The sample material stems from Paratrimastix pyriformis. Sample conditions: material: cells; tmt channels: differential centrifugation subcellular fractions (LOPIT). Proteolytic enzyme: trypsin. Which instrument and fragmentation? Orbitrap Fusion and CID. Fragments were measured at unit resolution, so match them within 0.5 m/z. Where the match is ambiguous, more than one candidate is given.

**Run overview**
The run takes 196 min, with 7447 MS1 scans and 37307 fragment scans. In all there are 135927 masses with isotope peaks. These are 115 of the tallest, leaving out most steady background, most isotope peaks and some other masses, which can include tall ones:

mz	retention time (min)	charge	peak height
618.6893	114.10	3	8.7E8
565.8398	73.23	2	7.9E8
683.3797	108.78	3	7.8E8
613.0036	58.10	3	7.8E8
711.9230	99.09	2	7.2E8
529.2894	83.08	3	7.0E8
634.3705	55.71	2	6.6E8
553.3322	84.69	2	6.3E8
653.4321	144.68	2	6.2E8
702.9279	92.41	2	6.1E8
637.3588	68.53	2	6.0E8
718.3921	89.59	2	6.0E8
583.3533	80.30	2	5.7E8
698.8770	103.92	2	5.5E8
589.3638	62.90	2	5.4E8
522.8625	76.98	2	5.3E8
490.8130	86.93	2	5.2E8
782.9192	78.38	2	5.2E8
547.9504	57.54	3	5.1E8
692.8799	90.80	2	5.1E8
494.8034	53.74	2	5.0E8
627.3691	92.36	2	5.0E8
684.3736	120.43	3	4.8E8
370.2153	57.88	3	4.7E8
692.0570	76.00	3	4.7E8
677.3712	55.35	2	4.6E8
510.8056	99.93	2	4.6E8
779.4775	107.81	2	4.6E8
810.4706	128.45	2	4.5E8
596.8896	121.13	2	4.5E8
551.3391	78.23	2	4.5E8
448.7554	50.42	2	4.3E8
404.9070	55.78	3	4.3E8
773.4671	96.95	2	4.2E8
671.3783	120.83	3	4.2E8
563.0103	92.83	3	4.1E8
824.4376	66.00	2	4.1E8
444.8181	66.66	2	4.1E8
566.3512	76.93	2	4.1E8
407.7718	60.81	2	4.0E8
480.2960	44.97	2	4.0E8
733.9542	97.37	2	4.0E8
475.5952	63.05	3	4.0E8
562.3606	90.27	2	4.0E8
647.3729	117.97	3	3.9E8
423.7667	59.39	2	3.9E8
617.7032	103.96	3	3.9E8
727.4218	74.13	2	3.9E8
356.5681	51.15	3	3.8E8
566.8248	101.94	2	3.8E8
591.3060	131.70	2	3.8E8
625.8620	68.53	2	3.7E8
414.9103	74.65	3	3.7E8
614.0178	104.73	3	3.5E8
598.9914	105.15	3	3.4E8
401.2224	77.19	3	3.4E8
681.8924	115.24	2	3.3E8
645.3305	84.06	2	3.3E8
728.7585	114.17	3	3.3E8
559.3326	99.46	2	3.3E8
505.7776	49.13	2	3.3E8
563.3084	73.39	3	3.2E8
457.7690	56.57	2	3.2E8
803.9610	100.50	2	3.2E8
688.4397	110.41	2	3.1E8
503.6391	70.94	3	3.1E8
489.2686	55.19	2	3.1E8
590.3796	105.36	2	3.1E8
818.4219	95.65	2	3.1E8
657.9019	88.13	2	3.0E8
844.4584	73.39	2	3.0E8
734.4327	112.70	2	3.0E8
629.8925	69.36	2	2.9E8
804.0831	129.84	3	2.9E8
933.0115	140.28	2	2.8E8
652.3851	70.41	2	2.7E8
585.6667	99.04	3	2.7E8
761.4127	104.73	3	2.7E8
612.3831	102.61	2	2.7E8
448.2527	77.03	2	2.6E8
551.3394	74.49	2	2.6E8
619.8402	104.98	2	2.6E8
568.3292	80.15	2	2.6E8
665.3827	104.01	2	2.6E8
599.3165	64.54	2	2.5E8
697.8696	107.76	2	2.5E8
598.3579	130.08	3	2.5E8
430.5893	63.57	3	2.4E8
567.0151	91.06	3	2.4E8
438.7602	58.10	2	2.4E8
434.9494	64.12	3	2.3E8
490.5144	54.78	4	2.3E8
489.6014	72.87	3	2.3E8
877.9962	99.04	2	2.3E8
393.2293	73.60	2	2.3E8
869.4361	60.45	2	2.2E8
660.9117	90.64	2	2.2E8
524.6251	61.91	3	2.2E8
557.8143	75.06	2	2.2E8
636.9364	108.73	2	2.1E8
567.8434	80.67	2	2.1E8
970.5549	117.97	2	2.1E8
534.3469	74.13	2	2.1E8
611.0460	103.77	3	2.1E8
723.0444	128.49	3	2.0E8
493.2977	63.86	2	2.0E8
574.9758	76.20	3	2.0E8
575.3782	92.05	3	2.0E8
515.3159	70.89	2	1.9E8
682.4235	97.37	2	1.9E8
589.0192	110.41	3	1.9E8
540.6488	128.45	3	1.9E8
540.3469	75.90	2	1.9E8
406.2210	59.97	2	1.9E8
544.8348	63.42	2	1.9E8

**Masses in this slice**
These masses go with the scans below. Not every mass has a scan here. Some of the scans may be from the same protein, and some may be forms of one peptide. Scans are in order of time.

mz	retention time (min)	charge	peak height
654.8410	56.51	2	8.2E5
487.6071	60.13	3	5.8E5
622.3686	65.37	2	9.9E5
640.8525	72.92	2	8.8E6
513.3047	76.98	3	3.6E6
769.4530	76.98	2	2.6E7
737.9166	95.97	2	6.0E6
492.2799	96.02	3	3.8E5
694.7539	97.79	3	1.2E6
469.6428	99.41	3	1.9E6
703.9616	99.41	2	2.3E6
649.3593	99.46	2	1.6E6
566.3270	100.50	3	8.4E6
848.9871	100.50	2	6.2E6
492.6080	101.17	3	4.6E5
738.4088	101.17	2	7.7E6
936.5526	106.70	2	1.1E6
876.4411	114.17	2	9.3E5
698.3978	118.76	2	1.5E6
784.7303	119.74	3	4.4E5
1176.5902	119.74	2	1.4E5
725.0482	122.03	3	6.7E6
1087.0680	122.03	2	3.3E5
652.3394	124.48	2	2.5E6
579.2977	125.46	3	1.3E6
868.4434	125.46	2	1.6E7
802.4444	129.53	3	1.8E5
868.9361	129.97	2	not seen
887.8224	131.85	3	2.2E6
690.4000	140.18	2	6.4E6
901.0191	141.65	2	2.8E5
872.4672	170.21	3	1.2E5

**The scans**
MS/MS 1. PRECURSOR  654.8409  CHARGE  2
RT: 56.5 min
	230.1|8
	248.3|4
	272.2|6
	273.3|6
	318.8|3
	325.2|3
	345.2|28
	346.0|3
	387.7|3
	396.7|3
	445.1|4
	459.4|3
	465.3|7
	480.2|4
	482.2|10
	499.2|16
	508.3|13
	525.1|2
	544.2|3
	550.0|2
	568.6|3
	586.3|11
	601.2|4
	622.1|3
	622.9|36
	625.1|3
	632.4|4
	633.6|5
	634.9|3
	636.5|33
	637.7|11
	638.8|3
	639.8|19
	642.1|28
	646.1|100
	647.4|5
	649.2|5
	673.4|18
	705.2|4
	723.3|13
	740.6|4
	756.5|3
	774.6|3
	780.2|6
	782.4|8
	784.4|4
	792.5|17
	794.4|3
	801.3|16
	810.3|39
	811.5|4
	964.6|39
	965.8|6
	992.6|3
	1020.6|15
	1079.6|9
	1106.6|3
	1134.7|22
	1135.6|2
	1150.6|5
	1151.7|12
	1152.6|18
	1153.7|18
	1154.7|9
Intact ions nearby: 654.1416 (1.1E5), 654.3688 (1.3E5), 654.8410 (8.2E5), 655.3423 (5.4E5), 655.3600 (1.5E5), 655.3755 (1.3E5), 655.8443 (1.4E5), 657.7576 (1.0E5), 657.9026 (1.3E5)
Peptide matches: {"[TMT6plex]-DYQSSPLNR": "near certain"}
Protein: Polypyrimidine tract-binding protein 3 (PAPYR_3350, A0ABQ8USK8)
Fragment assignments:
y4: 499.2
y5: 586.3
y6: 673.4
y7: 801.3
y8: 964.6
b1: 345.2
b2: 508.3
b3: 636.5
b4: 723.3
b5: 810.3
b7: 1020.6
b8: 1134.7
y2-NH3: 272.2
y4-NH3: 482.2
y7-NH3: 784.4
b5-H2O: 792.5
a2: 480.2
a5: 782.4
a7: 992.6
a8: 1106.6
parent-H2O^2+: 646.1
b5 isotope: 811.5
b8 isotope: 1135.6

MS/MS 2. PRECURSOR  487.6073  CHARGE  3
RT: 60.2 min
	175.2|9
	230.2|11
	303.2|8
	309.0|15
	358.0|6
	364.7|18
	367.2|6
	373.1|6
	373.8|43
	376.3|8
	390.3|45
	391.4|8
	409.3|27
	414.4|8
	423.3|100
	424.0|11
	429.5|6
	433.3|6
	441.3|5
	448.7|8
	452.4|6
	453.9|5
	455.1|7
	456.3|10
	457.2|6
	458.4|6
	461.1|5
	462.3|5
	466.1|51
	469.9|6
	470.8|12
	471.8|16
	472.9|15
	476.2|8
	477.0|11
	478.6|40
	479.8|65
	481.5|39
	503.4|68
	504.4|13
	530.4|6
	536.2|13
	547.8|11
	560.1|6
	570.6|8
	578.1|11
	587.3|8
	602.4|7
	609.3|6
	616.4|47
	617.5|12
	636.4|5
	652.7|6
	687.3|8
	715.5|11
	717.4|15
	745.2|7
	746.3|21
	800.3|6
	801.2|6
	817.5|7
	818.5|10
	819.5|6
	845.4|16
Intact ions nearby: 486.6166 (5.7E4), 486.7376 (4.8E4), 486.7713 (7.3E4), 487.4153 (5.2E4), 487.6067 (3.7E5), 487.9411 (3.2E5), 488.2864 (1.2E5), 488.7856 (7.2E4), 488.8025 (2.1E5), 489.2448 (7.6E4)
Peptide matches: {"[TMT6plex]-HYSEVLISQR": "near certain"}
Protein: COP9 signalosome complex subunit 3 (PAPYR_5380, A0ABQ8ULM5)
Fragment assignments:
y1: 175.2
y2: 303.2
y3: 390.3
y4: 503.4
y5: 616.4
y5^2+: 309.0
y6: 715.5
y8^2+: 466.1
y9^2+: 547.8
b1: 367.2
b2: 530.4
b4: 746.3
b4^2+: 373.8
b5: 845.4
b6^2+: 479.8
b6-H2O^2+: 470.8
parent-H2O^3+: 481.5
y3 isotope: 391.4
y4 isotope: 504.4
y5 isotope: 617.5

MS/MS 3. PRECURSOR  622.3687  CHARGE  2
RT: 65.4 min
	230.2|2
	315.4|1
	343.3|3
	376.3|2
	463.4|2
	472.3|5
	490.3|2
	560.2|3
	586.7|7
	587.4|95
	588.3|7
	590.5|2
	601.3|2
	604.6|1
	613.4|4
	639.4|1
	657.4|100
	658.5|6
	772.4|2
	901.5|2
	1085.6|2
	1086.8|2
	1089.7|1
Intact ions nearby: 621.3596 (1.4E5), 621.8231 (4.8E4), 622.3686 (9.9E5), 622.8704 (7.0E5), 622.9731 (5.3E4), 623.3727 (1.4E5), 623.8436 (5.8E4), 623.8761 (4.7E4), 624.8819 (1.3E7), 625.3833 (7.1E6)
Peptide matches: {"[TMT6plex]-IEDPPSK[TMT6plex]": "near certain"}
Protein: Drug/Metabolite Transporter (PAPYR_8935, A0ABQ8UD29)
Fragment assignments:
y1: 376.3
y2: 463.4
y3: 560.2
y4: 657.4
y5: 772.4
b1: 343.3
b2: 472.3
b3: 587.4
y4-H2O: 639.4
parent-H2O^2+: 613.4
b3 isotope: 588.3
y4 isotope: 658.5

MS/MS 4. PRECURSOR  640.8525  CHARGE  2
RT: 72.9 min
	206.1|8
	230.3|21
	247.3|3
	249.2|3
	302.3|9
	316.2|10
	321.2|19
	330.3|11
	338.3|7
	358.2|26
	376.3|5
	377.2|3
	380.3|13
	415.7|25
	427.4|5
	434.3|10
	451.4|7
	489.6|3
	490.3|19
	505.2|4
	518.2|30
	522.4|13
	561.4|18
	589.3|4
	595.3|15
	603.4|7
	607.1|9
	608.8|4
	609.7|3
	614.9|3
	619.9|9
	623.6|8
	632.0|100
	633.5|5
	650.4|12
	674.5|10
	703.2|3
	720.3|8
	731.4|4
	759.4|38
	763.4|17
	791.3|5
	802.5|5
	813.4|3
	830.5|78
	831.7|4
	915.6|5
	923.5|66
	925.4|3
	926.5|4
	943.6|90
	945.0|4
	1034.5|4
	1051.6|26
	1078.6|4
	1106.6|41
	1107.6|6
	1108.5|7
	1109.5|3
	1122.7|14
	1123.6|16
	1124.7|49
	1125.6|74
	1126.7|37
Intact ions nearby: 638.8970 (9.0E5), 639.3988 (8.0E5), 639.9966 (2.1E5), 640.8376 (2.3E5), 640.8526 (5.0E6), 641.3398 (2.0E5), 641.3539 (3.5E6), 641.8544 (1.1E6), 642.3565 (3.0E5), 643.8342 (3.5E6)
Peptide matches: {"[TMT6plex]-QC[Carbamidomethyl]IQALYR": "near certain"}
Protein: COP9 signalosome complex subunit 3 (PAPYR_5380, A0ABQ8ULM5)
Fragment assignments:
y2: 338.3
y3: 451.4
y4: 522.4
y5: 650.4
y6: 763.4
y7: 923.5
b1: 358.2
b2: 518.2
b4: 759.4
b5: 830.5
b6: 943.6
b7: 1106.6
y2-NH3: 321.2
y3-NH3: 434.3
y4-NH3: 505.2
y5-NH3: 633.5
b5-NH3: 813.4
b6-NH3: 926.5
a1: 330.3
a2: 490.3
a3: 603.4
a5: 802.5
a6: 915.6
a7: 1078.6
parent-H2O^2+: 632.0
b7 isotope: 1107.6

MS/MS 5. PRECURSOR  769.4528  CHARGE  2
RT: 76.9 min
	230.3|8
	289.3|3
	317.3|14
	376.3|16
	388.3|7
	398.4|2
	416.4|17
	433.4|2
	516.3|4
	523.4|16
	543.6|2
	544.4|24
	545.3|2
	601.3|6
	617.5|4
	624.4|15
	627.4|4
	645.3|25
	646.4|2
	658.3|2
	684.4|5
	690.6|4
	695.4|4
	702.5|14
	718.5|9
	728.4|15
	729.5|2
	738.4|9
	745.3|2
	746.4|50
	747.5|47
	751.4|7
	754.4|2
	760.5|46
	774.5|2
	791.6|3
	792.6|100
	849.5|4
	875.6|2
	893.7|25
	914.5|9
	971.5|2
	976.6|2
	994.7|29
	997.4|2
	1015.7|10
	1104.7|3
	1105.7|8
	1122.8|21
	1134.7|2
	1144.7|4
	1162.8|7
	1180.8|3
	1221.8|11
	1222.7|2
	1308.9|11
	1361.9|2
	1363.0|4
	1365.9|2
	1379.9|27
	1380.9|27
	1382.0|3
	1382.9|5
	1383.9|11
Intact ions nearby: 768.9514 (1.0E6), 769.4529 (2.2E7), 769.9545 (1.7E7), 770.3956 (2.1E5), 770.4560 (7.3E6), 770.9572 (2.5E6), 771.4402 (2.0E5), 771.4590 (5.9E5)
Peptide matches: {"[TMT6plex]-SVQTTPATFK[TMT6plex]": "near certain"}
Protein: protein disulfide-isomerase (PAPYR_2003, A0ABQ8UVN5)
Fragment assignments:
y1: 376.3
y2: 523.4
y3: 624.4
y4: 695.4
y5: 792.6
y6: 893.7
y7: 994.7
y8: 1122.8
y9: 1221.8
b1: 317.3
b2: 416.4
b3: 544.4
b4: 645.3
b5: 746.4
b7: 914.5
b8: 1015.7
b9: 1162.8
y5-H2O: 774.5
y6-H2O: 875.6
y7-H2O: 976.6
y8-H2O: 1104.7
y8-NH3: 1105.7
b2-H2O: 398.4
b4-H2O: 627.4
b5-H2O: 728.4
b9-H2O: 1144.7
a1: 289.3
a2: 388.3
a3: 516.3
a4: 617.5
a5: 718.5
parent-H2O^2+: 760.5
b3 isotope: 545.3
b4 isotope: 646.4
y9 isotope: 1222.7

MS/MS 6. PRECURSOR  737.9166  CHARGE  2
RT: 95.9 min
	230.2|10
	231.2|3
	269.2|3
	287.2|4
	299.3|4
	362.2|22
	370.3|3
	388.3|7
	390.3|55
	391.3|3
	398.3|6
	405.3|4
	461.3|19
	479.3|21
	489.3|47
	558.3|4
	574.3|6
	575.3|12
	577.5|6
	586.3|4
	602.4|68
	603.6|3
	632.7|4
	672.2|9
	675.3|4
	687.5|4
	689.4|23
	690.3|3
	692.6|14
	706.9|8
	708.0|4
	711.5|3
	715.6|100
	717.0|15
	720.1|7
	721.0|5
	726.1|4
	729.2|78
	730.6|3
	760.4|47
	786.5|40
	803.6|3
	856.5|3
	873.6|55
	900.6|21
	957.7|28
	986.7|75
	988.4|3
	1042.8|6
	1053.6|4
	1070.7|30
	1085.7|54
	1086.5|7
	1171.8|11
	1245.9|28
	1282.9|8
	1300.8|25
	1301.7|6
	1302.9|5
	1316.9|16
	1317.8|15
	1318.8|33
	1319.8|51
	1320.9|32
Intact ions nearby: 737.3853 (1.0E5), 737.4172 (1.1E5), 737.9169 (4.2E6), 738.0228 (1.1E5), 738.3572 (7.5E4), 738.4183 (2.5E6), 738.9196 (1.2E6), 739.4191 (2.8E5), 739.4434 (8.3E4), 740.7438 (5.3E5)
Peptide matches: {"[TMT6plex]-C[Carbamidomethyl]VLLANGLTER": "near certain"}
Protein: Polypyrimidine tract-binding protein 3 (PAPYR_3350, A0ABQ8USK8)
Fragment assignments:
y3: 405.3
y5: 575.3
y6: 689.4
y7: 760.4
y8: 873.6
y9: 986.7
y10: 1085.7
b1: 390.3
b2: 489.3
b3: 602.4
b4: 715.6
b5: 786.5
b6: 900.6
b7: 957.7
b8: 1070.7
b9: 1171.8
b10: 1300.8
y2-NH3: 287.2
y3-NH3: 388.3
y5-NH3: 558.3
y8-NH3: 856.5
b8-NH3: 1053.6
b10-H2O: 1282.9
a1: 362.2
a2: 461.3
a3: 574.3
a4: 687.5
parent-H2O^2+: 729.2
b1 isotope: 391.3
y6 isotope: 690.3
b10 isotope: 1301.7

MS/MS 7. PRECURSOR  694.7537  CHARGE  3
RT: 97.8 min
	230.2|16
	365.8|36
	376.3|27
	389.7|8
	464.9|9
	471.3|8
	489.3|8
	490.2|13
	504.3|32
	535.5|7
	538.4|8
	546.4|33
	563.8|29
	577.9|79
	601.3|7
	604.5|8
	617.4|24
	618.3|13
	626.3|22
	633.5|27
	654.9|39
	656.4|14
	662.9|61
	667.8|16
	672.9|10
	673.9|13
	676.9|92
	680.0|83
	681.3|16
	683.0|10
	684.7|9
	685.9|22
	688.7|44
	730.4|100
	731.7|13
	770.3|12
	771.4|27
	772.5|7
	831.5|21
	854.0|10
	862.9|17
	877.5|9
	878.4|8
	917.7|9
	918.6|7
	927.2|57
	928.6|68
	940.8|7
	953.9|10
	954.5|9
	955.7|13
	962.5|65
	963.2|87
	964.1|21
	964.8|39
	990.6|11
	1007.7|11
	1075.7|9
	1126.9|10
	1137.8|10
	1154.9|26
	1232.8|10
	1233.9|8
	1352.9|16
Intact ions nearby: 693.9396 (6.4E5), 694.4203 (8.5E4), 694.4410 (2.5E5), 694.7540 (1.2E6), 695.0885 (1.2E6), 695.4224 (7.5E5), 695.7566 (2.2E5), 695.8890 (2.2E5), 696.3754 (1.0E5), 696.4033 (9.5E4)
Peptide matches: {"[TMT6plex]-PSQRPVLFPTPSGLK[TMT6plex]": "near certain"}
Protein: protein disulfide-isomerase (PAPYR_2003, A0ABQ8UVN5)
Fragment assignments:
y1: 376.3
y2: 489.3
y3: 546.4
y4: 633.5
y5: 730.4
y5^2+: 365.8
y6: 831.5
y7: 928.6
y7^2+: 464.9
y8: 1075.7
y8^2+: 538.4
y12^2+: 771.4
b7: 1007.7
b7^2+: 504.3
b8^2+: 577.9
b9^2+: 626.3
b10: 1352.9
b10^2+: 676.9
b14^2+: 854.0
y2-H2O: 471.3
b6-NH3: 877.5
b7-NH3: 990.6
b9-H2O^2+: 617.4
parent-H2O^3+: 688.7

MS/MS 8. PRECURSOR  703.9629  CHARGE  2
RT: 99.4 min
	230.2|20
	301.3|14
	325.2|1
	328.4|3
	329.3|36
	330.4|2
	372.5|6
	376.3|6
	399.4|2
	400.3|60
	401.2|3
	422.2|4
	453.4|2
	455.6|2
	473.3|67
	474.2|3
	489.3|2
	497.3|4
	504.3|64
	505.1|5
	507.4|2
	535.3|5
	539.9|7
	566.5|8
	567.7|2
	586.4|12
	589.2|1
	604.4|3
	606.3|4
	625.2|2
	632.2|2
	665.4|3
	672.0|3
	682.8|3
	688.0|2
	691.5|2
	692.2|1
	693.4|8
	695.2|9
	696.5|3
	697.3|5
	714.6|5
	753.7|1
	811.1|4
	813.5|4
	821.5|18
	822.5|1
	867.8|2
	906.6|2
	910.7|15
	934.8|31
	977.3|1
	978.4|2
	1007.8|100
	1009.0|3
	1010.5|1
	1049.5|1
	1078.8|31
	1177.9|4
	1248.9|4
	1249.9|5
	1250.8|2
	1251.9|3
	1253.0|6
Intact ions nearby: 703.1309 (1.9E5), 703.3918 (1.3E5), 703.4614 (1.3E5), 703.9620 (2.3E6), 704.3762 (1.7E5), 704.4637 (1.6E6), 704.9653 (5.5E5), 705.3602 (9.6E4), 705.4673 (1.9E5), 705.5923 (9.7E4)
Peptide matches: {"[TMT6plex]-VAPPVQLPK[TMT6plex]": "near certain"}
Protein: Uncharacterized protein (PAPYR_2952, A0ABQ8UNG4)
Fragment assignments:
y1: 376.3
y2: 473.3
y3: 586.4
y4: 714.6
y5: 813.5
y6: 910.7
y7: 1007.8
y7^2+: 504.3
y8: 1078.8
y8^2+: 539.9
b1: 329.3
b2: 400.3
b3: 497.3
b5: 693.4
b6: 821.5
b7: 934.8
a1: 301.3
a2: 372.5
a4: 566.5
a5: 665.4
parent-H2O^2+: 695.2
b2 isotope: 401.2
y2 isotope: 474.2
b6 isotope: 822.5

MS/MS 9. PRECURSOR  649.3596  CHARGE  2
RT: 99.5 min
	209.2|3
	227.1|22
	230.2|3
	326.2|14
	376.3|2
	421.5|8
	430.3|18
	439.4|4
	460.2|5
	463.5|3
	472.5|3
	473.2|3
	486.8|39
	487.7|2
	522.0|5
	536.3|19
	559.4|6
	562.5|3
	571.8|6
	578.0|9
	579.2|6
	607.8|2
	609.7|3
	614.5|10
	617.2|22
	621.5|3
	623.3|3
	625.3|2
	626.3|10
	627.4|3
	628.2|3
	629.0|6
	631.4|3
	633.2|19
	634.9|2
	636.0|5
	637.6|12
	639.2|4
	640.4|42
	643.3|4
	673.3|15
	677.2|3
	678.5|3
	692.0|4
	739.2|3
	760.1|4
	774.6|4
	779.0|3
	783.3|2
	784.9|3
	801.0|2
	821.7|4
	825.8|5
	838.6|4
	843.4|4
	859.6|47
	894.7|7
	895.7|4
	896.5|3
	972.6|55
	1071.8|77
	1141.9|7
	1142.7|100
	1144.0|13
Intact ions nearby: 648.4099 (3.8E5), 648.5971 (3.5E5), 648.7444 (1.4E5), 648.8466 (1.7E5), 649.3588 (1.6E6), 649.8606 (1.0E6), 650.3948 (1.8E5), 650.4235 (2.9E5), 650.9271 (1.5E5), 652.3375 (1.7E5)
Peptide matches: {"[TMT6plex]-TEVNWIVAH": "near certain"}
Protein: Queuosine 5'-phosphate N-glycosylase/hydrolase (PAPYR_9233, A0ABQ8U8V3)
Fragment assignments:
y2: 227.1
y3: 326.2
y4: 439.4
y7: 838.6
b2: 460.2
b3: 559.4
b5: 859.6
b6: 972.6
b7: 1071.8
b8: 1142.7
y2-H2O: 209.2
parent-H2O^2+: 640.4

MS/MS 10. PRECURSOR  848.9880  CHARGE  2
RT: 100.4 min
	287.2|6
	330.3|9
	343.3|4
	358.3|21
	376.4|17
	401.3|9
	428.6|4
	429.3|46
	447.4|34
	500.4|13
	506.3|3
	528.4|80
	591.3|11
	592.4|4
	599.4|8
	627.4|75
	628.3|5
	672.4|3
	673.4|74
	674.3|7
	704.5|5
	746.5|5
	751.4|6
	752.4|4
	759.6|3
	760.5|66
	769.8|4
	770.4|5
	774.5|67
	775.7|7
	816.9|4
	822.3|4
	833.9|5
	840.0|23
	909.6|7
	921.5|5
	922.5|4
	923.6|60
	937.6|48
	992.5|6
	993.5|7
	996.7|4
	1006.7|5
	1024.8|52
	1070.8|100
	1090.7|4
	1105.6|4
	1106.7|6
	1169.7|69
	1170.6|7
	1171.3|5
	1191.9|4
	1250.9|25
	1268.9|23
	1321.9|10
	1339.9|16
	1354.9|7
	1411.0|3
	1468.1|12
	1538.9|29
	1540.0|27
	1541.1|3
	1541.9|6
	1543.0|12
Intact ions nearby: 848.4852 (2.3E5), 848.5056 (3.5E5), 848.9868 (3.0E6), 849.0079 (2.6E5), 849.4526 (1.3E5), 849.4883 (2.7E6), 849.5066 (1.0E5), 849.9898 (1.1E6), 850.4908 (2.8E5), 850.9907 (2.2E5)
Peptide matches: {"[TMT6plex]-GAAVVFYSPEAK[TMT6plex]": "near certain"}
Protein: protein disulfide-isomerase (PAPYR_2003, A0ABQ8UVN5)
Fragment assignments:
y1: 376.4
y2: 447.4
y4: 673.4
y5: 760.5
y6: 923.6
y7: 1070.8
y8: 1169.7
y9: 1268.9
y10: 1339.9
y11: 1411.0
b1: 287.2
b2: 358.3
b3: 429.3
b4: 528.4
b5: 627.4
b6: 774.5
b7: 937.6
b8: 1024.8
b11: 1321.9
b8-H2O: 1006.7
a2: 330.3
a3: 401.3
a4: 500.4
a5: 599.4
a6: 746.5
a7: 909.6
a8: 996.7
b10 or y9-H2O: 1250.9
parent-H2O^2+: 840.0
b5 isotope: 628.3
y4 isotope: 674.3
b6 isotope: 775.7
y8 isotope: 1170.6

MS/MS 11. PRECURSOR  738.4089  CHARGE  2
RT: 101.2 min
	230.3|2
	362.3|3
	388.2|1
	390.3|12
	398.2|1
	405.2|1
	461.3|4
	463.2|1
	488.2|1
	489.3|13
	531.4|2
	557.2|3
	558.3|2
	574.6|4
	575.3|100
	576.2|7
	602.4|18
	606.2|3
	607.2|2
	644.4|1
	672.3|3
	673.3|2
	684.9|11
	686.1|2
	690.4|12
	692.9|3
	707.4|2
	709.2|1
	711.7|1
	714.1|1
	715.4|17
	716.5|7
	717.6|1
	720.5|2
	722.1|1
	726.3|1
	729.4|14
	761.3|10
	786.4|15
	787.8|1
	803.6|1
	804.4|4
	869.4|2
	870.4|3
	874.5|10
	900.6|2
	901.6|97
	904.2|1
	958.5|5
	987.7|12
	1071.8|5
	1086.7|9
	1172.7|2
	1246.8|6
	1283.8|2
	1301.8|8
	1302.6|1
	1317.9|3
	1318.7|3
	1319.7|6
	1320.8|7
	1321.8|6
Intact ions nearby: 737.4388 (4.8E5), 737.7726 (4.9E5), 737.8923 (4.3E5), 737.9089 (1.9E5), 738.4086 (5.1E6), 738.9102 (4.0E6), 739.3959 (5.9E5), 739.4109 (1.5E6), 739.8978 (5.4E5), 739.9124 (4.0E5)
Compared with scan 6, the neutral mass is about 0.98 Da heavier. Recurring here: that scan's b1, b2, b3, b4, b5 and y5.
Peptide matches: {"[TMT6plex]-C[Carbamidomethyl]VLLAN[Deamidated]GLTER": "near certain"}
Protein: Polypyrimidine tract-binding protein 3 (PAPYR_3350, A0ABQ8USK8)
Fragment assignments:
y5: 575.3
y6: 690.4
y7: 761.3
y8: 874.5
y9: 987.7
y10: 1086.7
b1: 390.3
b2: 489.3
b3: 602.4
b4: 715.4
b5: 786.4
b6: 901.6
b7: 958.5
b8: 1071.8
b9: 1172.7
b10: 1301.8
y5-H2O: 557.2
y6-H2O: 672.3
a1: 362.3
a2: 461.3
parent-H2O^2+: 729.4
y5 isotope: 576.2
b4 isotope: 716.5
b10 isotope: 1302.6

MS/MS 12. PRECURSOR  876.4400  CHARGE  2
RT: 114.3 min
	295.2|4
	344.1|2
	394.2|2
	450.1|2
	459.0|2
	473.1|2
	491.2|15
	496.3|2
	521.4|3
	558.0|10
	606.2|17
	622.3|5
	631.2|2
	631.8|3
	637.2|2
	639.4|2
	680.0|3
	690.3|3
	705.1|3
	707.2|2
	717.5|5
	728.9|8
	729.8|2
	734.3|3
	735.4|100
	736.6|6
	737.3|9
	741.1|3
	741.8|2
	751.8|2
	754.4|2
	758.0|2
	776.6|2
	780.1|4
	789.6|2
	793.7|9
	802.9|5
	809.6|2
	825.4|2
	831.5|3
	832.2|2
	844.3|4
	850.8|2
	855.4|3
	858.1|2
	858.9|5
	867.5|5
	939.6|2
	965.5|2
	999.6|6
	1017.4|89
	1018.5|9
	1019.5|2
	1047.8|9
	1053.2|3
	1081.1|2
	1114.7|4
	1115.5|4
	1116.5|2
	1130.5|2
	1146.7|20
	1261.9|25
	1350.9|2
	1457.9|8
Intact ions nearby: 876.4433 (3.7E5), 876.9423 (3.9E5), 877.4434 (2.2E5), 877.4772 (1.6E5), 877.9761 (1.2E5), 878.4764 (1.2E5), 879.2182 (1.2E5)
Peptide matches: {"[TMT6plex]-GYATIPSQVDPVM[Oxidation]E": "near certain"}
Protein: Drug/Metabolite Transporter (PAPYR_8935, A0ABQ8UD29)
Fragment assignments:
y2: 295.2
y3: 394.2
y4: 491.2
y5: 606.2
y9: 1017.4
b3: 521.4
b4: 622.3
b5: 735.4
b9: 1146.7
b12: 1457.9
y9-H2O: 999.6
b5-H2O: 717.5
parent-H2O^2+: 867.5
b5 isotope: 736.6
y9 isotope: 1018.5

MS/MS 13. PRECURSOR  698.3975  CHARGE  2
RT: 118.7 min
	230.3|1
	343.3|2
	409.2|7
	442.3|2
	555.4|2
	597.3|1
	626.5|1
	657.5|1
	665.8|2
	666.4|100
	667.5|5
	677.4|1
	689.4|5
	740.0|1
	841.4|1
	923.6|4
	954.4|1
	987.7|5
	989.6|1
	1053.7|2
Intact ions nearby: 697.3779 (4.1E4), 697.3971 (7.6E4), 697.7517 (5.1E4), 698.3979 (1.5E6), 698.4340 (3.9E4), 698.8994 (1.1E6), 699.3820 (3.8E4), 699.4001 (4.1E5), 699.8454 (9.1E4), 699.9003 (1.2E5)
Peptide matches: {"[TMT6plex]-LVLAM[Oxidation]VDFSR": "very likely"}
Protein: protein disulfide-isomerase (PAPYR_2003, A0ABQ8UVN5)
Fragment assignments:
y3: 409.2
b1: 343.3
b2: 442.3
b3: 555.4
b4: 626.5
b7: 987.7
parent-H2O^2+: 689.4

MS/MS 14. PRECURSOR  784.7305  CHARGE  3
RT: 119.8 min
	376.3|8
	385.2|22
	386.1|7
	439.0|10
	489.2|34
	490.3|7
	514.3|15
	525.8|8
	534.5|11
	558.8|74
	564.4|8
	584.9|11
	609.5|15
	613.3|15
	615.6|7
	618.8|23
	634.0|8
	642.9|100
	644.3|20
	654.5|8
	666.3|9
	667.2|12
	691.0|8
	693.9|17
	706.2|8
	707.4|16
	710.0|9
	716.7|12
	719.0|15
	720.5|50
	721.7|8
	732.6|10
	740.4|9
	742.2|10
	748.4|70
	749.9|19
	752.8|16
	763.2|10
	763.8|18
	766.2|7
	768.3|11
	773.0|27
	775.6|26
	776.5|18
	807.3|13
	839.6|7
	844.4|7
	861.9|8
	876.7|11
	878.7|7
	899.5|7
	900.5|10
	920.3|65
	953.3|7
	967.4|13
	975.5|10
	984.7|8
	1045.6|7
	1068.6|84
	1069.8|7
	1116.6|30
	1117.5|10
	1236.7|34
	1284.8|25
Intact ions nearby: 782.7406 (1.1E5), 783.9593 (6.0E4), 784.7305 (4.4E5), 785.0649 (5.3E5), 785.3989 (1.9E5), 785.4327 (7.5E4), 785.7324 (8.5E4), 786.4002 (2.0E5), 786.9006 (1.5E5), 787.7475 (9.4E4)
Peptide matches: {"[TMT6plex]-ADIDYC[Carbamidomethyl]TPAPVGSYVEPLR": "near certain"}
Protein: Diaminopimelate decarboxylase (PAPYR_2851, A0ABQ8UP92)
Fragment assignments:
y3: 385.2
y4: 514.3
y5: 613.3
y10: 1116.6
y10^2+: 558.8
y12: 1284.8
y12^2+: 642.9
b4: 644.3
b5: 807.3
b6: 967.4
b7: 1068.6
b9: 1236.7
b9^2+: 618.8
b10^2+: 667.2
b16^2+: 984.7
y12-H2O^2+: 634.0
b16-H2O^2+: 975.5
b15^2+ or y8: 920.3
y3 isotope: 386.1
b7 isotope: 1069.8
y10 isotope: 1117.5

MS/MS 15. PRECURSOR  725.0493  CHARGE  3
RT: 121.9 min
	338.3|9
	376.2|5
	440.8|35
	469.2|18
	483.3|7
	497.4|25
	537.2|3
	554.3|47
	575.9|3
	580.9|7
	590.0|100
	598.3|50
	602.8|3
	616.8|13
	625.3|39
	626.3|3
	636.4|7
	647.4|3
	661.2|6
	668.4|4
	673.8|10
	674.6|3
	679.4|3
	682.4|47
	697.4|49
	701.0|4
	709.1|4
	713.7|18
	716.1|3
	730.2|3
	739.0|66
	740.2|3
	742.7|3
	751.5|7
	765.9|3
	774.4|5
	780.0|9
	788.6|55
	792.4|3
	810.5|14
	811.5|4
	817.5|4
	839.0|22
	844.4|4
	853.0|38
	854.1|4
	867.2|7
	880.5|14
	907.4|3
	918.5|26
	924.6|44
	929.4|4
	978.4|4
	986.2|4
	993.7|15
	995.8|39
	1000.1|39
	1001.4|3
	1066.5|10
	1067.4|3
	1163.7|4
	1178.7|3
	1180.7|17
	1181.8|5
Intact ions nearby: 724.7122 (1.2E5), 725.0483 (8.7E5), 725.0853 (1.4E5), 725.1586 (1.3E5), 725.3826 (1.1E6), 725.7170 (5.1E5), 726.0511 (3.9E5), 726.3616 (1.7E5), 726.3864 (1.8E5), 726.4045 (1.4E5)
Peptide matches: {"[TMT6plex]-HGLVDEINAANLVEMYR": "near certain"}
Protein: protein disulfide-isomerase (PAPYR_2003, A0ABQ8UVN5)
Fragment assignments:
y2: 338.3
y3: 469.2
y4: 598.3
y5: 697.4
y6: 810.5
y7: 924.6
y8: 995.8
y9: 1066.5
y10: 1180.7
y11^2+: 647.4
b4: 636.4
b5: 751.5
b6: 880.5
b6^2+: 440.8
b7: 993.7
b7^2+: 497.4
b8^2+: 554.3
b9: 1178.7
b9^2+: 590.0
b10^2+: 625.3
b11^2+: 682.4
b12^2+: 739.0
b13^2+: 788.6
b14^2+: 853.0
b15^2+: 918.5
b16^2+: 1000.1
y5-H2O: 679.4
y6-H2O: 792.4
b10-H2O^2+ or b10-NH3^2+: 616.8
b11-H2O^2+ or b11-NH3^2+: 673.8
y6 isotope: 811.5
y9 isotope: 1067.4
y10 isotope: 1181.8

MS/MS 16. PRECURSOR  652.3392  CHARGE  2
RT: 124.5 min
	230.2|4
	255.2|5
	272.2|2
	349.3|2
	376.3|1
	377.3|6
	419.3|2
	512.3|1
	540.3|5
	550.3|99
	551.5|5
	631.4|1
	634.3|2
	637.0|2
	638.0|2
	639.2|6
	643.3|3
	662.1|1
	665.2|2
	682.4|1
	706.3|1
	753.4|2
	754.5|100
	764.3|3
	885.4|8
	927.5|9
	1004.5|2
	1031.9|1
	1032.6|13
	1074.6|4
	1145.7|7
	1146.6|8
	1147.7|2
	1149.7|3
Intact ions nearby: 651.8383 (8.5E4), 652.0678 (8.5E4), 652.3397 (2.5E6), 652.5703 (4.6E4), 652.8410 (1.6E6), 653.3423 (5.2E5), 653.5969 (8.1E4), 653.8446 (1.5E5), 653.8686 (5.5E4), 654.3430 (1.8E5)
Peptide matches: {"[TMT6plex]-FYVDMFPR": "near certain"}
Protein: protein disulfide-isomerase (PAPYR_2003, A0ABQ8UVN5)
Fragment assignments:
y2: 272.2
y3: 419.3
y4: 550.3
y5: 665.2
y6: 764.3
y7: 927.5
b1: 377.3
b2: 540.3
b3: 639.2
b4: 754.5
b5: 885.4
b6: 1032.6
y2-NH3: 255.2
a1: 349.3
a2: 512.3
a6: 1004.5
parent-H2O^2+: 643.3

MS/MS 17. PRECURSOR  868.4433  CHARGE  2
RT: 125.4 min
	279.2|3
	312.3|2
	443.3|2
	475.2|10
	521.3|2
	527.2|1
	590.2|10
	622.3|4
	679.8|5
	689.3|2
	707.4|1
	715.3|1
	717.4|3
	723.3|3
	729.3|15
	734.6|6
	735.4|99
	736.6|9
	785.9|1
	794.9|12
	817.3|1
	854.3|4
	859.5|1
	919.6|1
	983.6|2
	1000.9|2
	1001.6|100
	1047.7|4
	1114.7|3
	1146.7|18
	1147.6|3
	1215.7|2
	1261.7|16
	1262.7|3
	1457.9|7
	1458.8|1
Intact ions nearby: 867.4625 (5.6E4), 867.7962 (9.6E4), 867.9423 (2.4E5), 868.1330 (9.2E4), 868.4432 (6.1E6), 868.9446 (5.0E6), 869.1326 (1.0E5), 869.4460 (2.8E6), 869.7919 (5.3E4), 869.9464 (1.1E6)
Compared with scan 12, the neutral mass is about 15.99 Da lighter. The peaks in common include scan 12's b4, b5, b9 and b12. Shifted by that mass: scan 12's y2 to 279.2, y4 to 475.2, y5 to 590.2, y9 to 1001.6.
Peptide matches: {"[TMT6plex]-GYATIPSQVDPVME": "near certain"}
Protein: Drug/Metabolite Transporter (PAPYR_8935, A0ABQ8UD29)
Fragment assignments:
y2: 279.2
y4: 475.2
y5: 590.2
y6: 689.3
y9: 1001.6
y10: 1114.7
b4: 622.3
b5: 735.4
b7: 919.6
b8: 1047.7
b9: 1146.7
b10: 1261.7
b12: 1457.9
y9-H2O: 983.6
b5-H2O: 717.4
b5 isotope: 736.6
b9 isotope: 1147.6
b10 isotope: 1262.7
b12 isotope: 1458.8

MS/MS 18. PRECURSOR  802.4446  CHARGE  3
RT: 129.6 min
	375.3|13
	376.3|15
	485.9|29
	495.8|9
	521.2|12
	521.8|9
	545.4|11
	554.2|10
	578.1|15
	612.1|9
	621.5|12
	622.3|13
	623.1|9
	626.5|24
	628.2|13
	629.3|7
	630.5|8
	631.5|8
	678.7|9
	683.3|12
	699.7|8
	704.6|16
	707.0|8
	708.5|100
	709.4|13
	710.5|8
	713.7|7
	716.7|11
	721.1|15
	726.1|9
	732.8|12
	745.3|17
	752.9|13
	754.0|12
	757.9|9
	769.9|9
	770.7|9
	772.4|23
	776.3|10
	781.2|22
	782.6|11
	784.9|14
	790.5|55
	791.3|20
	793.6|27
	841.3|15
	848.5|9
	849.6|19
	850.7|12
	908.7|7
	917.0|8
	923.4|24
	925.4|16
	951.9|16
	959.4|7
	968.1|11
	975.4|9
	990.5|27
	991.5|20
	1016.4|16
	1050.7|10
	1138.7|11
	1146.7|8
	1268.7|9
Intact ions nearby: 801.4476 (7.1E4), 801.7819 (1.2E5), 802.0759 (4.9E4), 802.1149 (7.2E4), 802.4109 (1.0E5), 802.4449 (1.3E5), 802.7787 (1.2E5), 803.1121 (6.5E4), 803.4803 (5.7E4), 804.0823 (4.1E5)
Peptide matches: {"[TMT6plex]-LQTQAQAALNFPNAYGLTVR": "very likely"}
Protein: Diaminopimelate decarboxylase (PAPYR_2851, A0ABQ8UP92)
Fragment assignments:
y3: 375.3
y5: 545.4
y9: 990.5
y11^2+: 626.5
y18^2+: 968.1
b10: 1268.7
b14^2+: 849.6
y17-H2O^2+: 908.7
y12^2+ or b4-NH3: 683.3
y6 or b11^2+: 708.5
y9 isotope: 991.5

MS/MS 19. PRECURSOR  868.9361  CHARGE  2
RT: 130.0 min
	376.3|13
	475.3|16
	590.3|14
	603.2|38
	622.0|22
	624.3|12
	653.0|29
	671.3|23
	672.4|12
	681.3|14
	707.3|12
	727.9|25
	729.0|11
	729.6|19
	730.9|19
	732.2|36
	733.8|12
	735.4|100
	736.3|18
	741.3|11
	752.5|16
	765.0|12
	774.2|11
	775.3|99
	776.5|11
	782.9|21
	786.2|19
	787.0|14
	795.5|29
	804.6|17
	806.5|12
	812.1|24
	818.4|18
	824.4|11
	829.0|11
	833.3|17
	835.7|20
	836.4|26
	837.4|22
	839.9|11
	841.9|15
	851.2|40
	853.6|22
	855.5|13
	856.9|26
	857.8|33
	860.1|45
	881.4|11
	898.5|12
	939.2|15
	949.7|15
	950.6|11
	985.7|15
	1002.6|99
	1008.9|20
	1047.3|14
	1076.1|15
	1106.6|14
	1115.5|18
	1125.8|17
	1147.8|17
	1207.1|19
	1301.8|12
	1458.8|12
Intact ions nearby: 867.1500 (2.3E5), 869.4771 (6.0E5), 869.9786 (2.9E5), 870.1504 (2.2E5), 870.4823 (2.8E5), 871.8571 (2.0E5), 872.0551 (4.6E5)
Relative to scan 17, the neutral mass is about 0.99 Da heavier. The peaks in common include that scan's b5, y4 and y5.
Peptide matches: {"[TMT6plex]-GYATIPSQ[Deamidated]VDPVME": "toss-up"}
Protein: Drug/Metabolite Transporter (PAPYR_8935, A0ABQ8UD29), if the peptide is right
Fragment assignments:
y4: 475.3
y5: 590.3
y7: 818.4
y9: 1002.6
y10: 1115.5
b5: 735.4
b9: 1147.8
b12: 1458.8
y6-H2O: 671.3
a5: 707.3
parent-H2O^2+: 860.1
y6-H2O isotope: 672.4
b5 isotope: 736.3

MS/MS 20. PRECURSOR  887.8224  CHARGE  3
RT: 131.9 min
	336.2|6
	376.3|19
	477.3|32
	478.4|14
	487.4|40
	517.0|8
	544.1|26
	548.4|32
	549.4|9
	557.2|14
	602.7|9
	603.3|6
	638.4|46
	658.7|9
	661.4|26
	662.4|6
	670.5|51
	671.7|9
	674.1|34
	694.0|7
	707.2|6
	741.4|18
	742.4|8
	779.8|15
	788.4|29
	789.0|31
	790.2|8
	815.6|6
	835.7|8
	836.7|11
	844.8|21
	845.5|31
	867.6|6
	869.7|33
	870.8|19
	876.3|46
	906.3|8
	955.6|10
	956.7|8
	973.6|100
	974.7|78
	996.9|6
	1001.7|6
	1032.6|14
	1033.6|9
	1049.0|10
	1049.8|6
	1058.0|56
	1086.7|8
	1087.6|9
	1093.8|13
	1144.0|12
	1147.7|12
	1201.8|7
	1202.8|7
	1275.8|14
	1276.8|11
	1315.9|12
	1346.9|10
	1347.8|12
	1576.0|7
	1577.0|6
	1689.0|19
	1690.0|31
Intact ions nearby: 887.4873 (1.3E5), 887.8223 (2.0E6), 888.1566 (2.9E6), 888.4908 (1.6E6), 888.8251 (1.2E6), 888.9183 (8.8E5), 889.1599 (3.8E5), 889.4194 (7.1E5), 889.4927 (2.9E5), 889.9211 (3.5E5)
Peptide matches: {"[TMT6plex]-DVLIAQYDGAANDLPSQLATK[TMT6plex]": "near certain"}
Protein: protein disulfide-isomerase (PAPYR_2003, A0ABQ8UVN5)
Fragment assignments:
y1: 376.3
y2: 477.3
y3: 548.4
y4: 661.4
y6: 876.3
y7: 973.6
y7^2+: 487.4
y8: 1086.7
y8^2+: 544.1
y9: 1201.8
y10: 1315.9
y10^2+: 658.7
y11^2+: 694.0
y14^2+: 815.6
y17^2+: 996.9
b3: 557.2
b4: 670.5
b5: 741.4
b6: 869.7
b7: 1032.6
b7^2+: 517.0
b8: 1147.7
b10: 1275.8
b10^2+: 638.4
b11: 1346.9
b11^2+: 674.1
b13: 1576.0
b13^2+: 788.4
b14: 1689.0
b14^2+: 844.8
b18^2+: 1058.0
b20^2+: 1144.0
y7-H2O: 955.6
y2 isotope: 478.4
y3 isotope: 549.4
y4 isotope: 662.4
b4 isotope: 671.7
b5 isotope: 742.4
b6 isotope: 870.8
y7 isotope: 974.7
b7 isotope: 1033.6
b10 isotope: 1276.8
b13 isotope: 1577.0

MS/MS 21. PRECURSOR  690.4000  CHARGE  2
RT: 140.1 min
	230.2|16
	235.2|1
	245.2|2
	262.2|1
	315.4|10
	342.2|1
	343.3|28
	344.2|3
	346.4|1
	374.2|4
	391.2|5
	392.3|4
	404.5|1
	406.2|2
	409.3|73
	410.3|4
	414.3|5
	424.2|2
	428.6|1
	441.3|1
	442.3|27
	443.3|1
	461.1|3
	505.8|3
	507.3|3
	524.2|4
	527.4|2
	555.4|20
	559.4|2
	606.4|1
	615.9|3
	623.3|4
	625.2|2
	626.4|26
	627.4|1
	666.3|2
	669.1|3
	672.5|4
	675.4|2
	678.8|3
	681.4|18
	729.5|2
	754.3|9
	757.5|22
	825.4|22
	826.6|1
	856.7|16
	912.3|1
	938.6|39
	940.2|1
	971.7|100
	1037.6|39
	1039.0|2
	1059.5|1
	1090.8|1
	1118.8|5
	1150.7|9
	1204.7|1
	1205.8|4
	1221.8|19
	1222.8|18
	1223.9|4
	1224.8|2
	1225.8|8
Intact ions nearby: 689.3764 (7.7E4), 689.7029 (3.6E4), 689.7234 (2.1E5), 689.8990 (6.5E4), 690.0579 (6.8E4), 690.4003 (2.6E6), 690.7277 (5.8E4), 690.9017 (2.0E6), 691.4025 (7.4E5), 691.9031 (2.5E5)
Relative to scan 13, this peptide measures about 16.00 Da lighter. Recurring here: that scan's b1, b2, b3, b4 and y3. Moved by the same mass: scan 13's b7 to 971.7.
Peptide matches: {"[TMT6plex]-LVLAMVDFSR": "near certain"}
Protein: protein disulfide-isomerase (PAPYR_2003, A0ABQ8UVN5)
Fragment assignments:
y3: 409.3
y4: 524.2
y5: 623.3
y6: 754.3
y7: 825.4
y8: 938.6
y9: 1037.6
b1: 343.3
b2: 442.3
b3: 555.4
b4: 626.4
b5: 757.5
b6: 856.7
b7: 971.7
b8: 1118.8
b9: 1205.8
y2-NH3: 245.2
y3-H2O: 391.2
y4-NH3: 507.3
b2-H2O: 424.2
a1: 315.4
a2: 414.3
parent-H2O^2+: 681.4
y3 isotope: 410.3
b2 isotope: 443.3
b4 isotope: 627.4

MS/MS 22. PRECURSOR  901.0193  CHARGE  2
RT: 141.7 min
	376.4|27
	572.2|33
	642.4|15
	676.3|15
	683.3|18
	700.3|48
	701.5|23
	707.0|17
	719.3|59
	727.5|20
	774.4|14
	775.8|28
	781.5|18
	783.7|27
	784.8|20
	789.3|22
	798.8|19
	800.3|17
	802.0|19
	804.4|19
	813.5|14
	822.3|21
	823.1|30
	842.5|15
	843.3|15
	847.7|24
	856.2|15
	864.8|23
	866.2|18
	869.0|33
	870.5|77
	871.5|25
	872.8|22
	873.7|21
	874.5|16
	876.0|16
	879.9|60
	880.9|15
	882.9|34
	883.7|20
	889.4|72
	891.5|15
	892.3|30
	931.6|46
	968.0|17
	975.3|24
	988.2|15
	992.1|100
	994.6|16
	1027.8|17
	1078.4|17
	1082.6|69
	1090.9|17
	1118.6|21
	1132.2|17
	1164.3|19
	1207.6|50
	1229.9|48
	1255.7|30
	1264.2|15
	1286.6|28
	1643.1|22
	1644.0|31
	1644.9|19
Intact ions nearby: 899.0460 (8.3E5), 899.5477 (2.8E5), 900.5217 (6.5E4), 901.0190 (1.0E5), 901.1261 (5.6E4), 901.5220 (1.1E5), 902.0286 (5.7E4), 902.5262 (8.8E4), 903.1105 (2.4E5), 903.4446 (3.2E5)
Peptide matches: {"[TMT6plex]-AGTLFPDIYFAK[TMT6plex]": "toss-up"}
Protein: protein disulfide-isomerase (PAPYR_2003, A0ABQ8UVN5), if the peptide is right
Fragment assignments:
y1: 376.4
y5: 870.5
y7: 1082.6
y8: 1229.9
b4: 572.2
b5: 719.3
b7: 931.6
b9: 1207.6
parent-H2O^2+: 892.3
y5 isotope: 871.5

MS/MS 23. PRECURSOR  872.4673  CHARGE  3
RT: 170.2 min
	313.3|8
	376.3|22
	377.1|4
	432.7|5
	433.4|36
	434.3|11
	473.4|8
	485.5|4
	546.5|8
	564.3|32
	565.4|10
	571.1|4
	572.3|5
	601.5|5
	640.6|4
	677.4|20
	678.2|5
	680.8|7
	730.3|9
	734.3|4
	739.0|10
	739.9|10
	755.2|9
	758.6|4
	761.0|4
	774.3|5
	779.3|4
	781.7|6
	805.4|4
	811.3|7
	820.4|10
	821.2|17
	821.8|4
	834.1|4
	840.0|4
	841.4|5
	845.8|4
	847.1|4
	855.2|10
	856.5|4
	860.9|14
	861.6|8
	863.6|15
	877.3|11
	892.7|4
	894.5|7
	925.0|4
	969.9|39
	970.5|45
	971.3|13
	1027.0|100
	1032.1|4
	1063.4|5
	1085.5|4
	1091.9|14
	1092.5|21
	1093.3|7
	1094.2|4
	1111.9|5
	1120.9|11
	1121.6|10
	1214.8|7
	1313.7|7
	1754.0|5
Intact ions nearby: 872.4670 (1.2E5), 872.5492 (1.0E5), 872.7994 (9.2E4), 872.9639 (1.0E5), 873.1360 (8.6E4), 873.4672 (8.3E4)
Peptide matches: {"[TMT6plex]-GVVSPTEADLDYYLWLMGK[TMT6plex]": "near certain"}
Protein: Queuosine 5'-phosphate N-glycosylase/hydrolase (PAPYR_9233, A0ABQ8U8V3)
Fragment assignments:
y1: 376.3
y2: 433.4
y3: 564.3
y4: 677.4
y5: 863.6
b3: 485.5
b4: 572.3
b8: 970.5
b9: 1085.5
b11: 1313.7
b12^2+: 739.0
b13^2+: 820.4
b14^2+: 877.3
b15^2+: 969.9
b16^2+: 1027.0
b17^2+: 1092.5
b18^2+: 1120.9
y7-H2O: 1121.6
b12-H2O^2+ or b12-NH3^2+: 730.3
y1 isotope: 377.1
y2 isotope: 434.3
y3 isotope: 565.4
y4 isotope: 678.2

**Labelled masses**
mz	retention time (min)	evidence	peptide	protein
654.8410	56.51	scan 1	[TMT6plex]-DYQSSPLNR	Polypyrimidine tract-binding protein 3 (A0ABQ8USK8)
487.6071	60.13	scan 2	[TMT6plex]-HYSEVLISQR	COP9 signalosome complex subunit 3 (A0ABQ8ULM5)
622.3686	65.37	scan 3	[TMT6plex]-IEDPPSK[TMT6plex]	Drug/Metabolite Transporter (A0ABQ8UD29)
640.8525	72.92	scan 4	[TMT6plex]-QC[Carbamidomethyl]IQALYR	COP9 signalosome complex subunit 3 (A0ABQ8ULM5)
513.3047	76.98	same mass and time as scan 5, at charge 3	[TMT6plex]-SVQTTPATFK[TMT6plex]	protein disulfide-isomerase (A0ABQ8UVN5)
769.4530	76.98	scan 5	[TMT6plex]-SVQTTPATFK[TMT6plex]	protein disulfide-isomerase (A0ABQ8UVN5)
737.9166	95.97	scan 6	[TMT6plex]-C[Carbamidomethyl]VLLANGLTER	Polypyrimidine tract-binding protein 3 (A0ABQ8USK8)
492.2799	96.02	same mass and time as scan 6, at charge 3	[TMT6plex]-C[Carbamidomethyl]VLLANGLTER	Polypyrimidine tract-binding protein 3 (A0ABQ8USK8)
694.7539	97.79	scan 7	[TMT6plex]-PSQRPVLFPTPSGLK[TMT6plex]	protein disulfide-isomerase (A0ABQ8UVN5)
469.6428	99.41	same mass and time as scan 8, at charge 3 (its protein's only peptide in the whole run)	[TMT6plex]-VAPPVQLPK[TMT6plex]	Uncharacterized protein (A0ABQ8UNG4) (rests on one peptide)
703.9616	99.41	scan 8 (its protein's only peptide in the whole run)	[TMT6plex]-VAPPVQLPK[TMT6plex]	Uncharacterized protein (A0ABQ8UNG4) (rests on one peptide)
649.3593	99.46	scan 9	[TMT6plex]-TEVNWIVAH	Queuosine 5'-phosphate N-glycosylase/hydrolase (A0ABQ8U8V3)
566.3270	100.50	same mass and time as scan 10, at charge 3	[TMT6plex]-GAAVVFYSPEAK[TMT6plex]	protein disulfide-isomerase (A0ABQ8UVN5)
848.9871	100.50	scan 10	[TMT6plex]-GAAVVFYSPEAK[TMT6plex]	protein disulfide-isomerase (A0ABQ8UVN5)
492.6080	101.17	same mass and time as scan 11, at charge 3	[TMT6plex]-C[Carbamidomethyl]VLLAN[Deamidated]GLTER	Polypyrimidine tract-binding protein 3 (A0ABQ8USK8)
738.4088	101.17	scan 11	[TMT6plex]-C[Carbamidomethyl]VLLAN[Deamidated]GLTER	Polypyrimidine tract-binding protein 3 (A0ABQ8USK8)
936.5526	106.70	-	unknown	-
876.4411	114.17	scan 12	[TMT6plex]-GYATIPSQVDPVM[Oxidation]E	Drug/Metabolite Transporter (A0ABQ8UD29)
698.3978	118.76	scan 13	[TMT6plex]-LVLAM[Oxidation]VDFSR	protein disulfide-isomerase (A0ABQ8UVN5)
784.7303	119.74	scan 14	[TMT6plex]-ADIDYC[Carbamidomethyl]TPAPVGSYVEPLR	Diaminopimelate decarboxylase (A0ABQ8UP92)
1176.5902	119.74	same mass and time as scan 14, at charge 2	[TMT6plex]-ADIDYC[Carbamidomethyl]TPAPVGSYVEPLR	Diaminopimelate decarboxylase (A0ABQ8UP92)
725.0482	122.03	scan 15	[TMT6plex]-HGLVDEINAANLVEMYR	protein disulfide-isomerase (A0ABQ8UVN5)
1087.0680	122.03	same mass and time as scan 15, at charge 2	[TMT6plex]-HGLVDEINAANLVEMYR	protein disulfide-isomerase (A0ABQ8UVN5)
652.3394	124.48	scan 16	[TMT6plex]-FYVDMFPR	protein disulfide-isomerase (A0ABQ8UVN5)
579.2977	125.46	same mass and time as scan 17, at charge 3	[TMT6plex]-GYATIPSQVDPVME	Drug/Metabolite Transporter (A0ABQ8UD29)
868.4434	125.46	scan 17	[TMT6plex]-GYATIPSQVDPVME	Drug/Metabolite Transporter (A0ABQ8UD29)
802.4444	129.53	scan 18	[TMT6plex]-LQTQAQAALNFPNAYGLTVR	Diaminopimelate decarboxylase (A0ABQ8UP92)
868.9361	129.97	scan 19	[TMT6plex]-GYATIPSQ[Deamidated]VDPVME (uncertain)	Drug/Metabolite Transporter (A0ABQ8UD29), if the peptide is right
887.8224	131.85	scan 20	[TMT6plex]-DVLIAQYDGAANDLPSQLATK[TMT6plex]	protein disulfide-isomerase (A0ABQ8UVN5)
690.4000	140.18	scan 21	[TMT6plex]-LVLAMVDFSR	protein disulfide-isomerase (A0ABQ8UVN5)
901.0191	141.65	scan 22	[TMT6plex]-AGTLFPDIYFAK[TMT6plex] (uncertain)	protein disulfide-isomerase (A0ABQ8UVN5), if the peptide is right
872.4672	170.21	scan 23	[TMT6plex]-GVVSPTEADLDYYLWLMGK[TMT6plex]	Queuosine 5'-phosphate N-glycosylase/hydrolase (A0ABQ8U8V3)

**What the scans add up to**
- Scans 1, 6 and 11: 2 peptides of Polypyrimidine tract-binding protein 3 (PAPYR_3350, A0ABQ8USK8). These scans cover residues 244-254 and 334-342 of its 1048 residues.
- Scans 2 and 4: 2 peptides of COP9 signalosome complex subunit 3 (PAPYR_5380, A0ABQ8ULM5). These scans cover residues 101-110 and 289-296 of its 411 residues.
- Scans 3, 12 and 17: 2 peptides of Drug/Metabolite Transporter (PAPYR_8935, A0ABQ8UD29). These scans cover residues 79-85 and 374-387 of its 387 residues. Scan 19 may belong here too.
- Scans 5, 7, 10, 13, 15, 16, 20 and 21: 7 peptides of protein disulfide-isomerase (PAPYR_2003, A0ABQ8UVN5). These scans cover residues 123-130, 172-183, 195-209, 228-244, 248-257, 437-457 and 473-482 of its 505 residues. Scan 22 may belong here too.
- Scans 9 and 23: 2 peptides of Queuosine 5'-phosphate N-glycosylase/hydrolase (PAPYR_9233, A0ABQ8U8V3). These scans cover residues 75-83 and 357-375 of its 393 residues.
- Scans 14 and 18: 2 peptides of Diaminopimelate decarboxylase (PAPYR_2851, A0ABQ8UP92). These scans cover residues 20-38 and 64-83 of its 451 residues.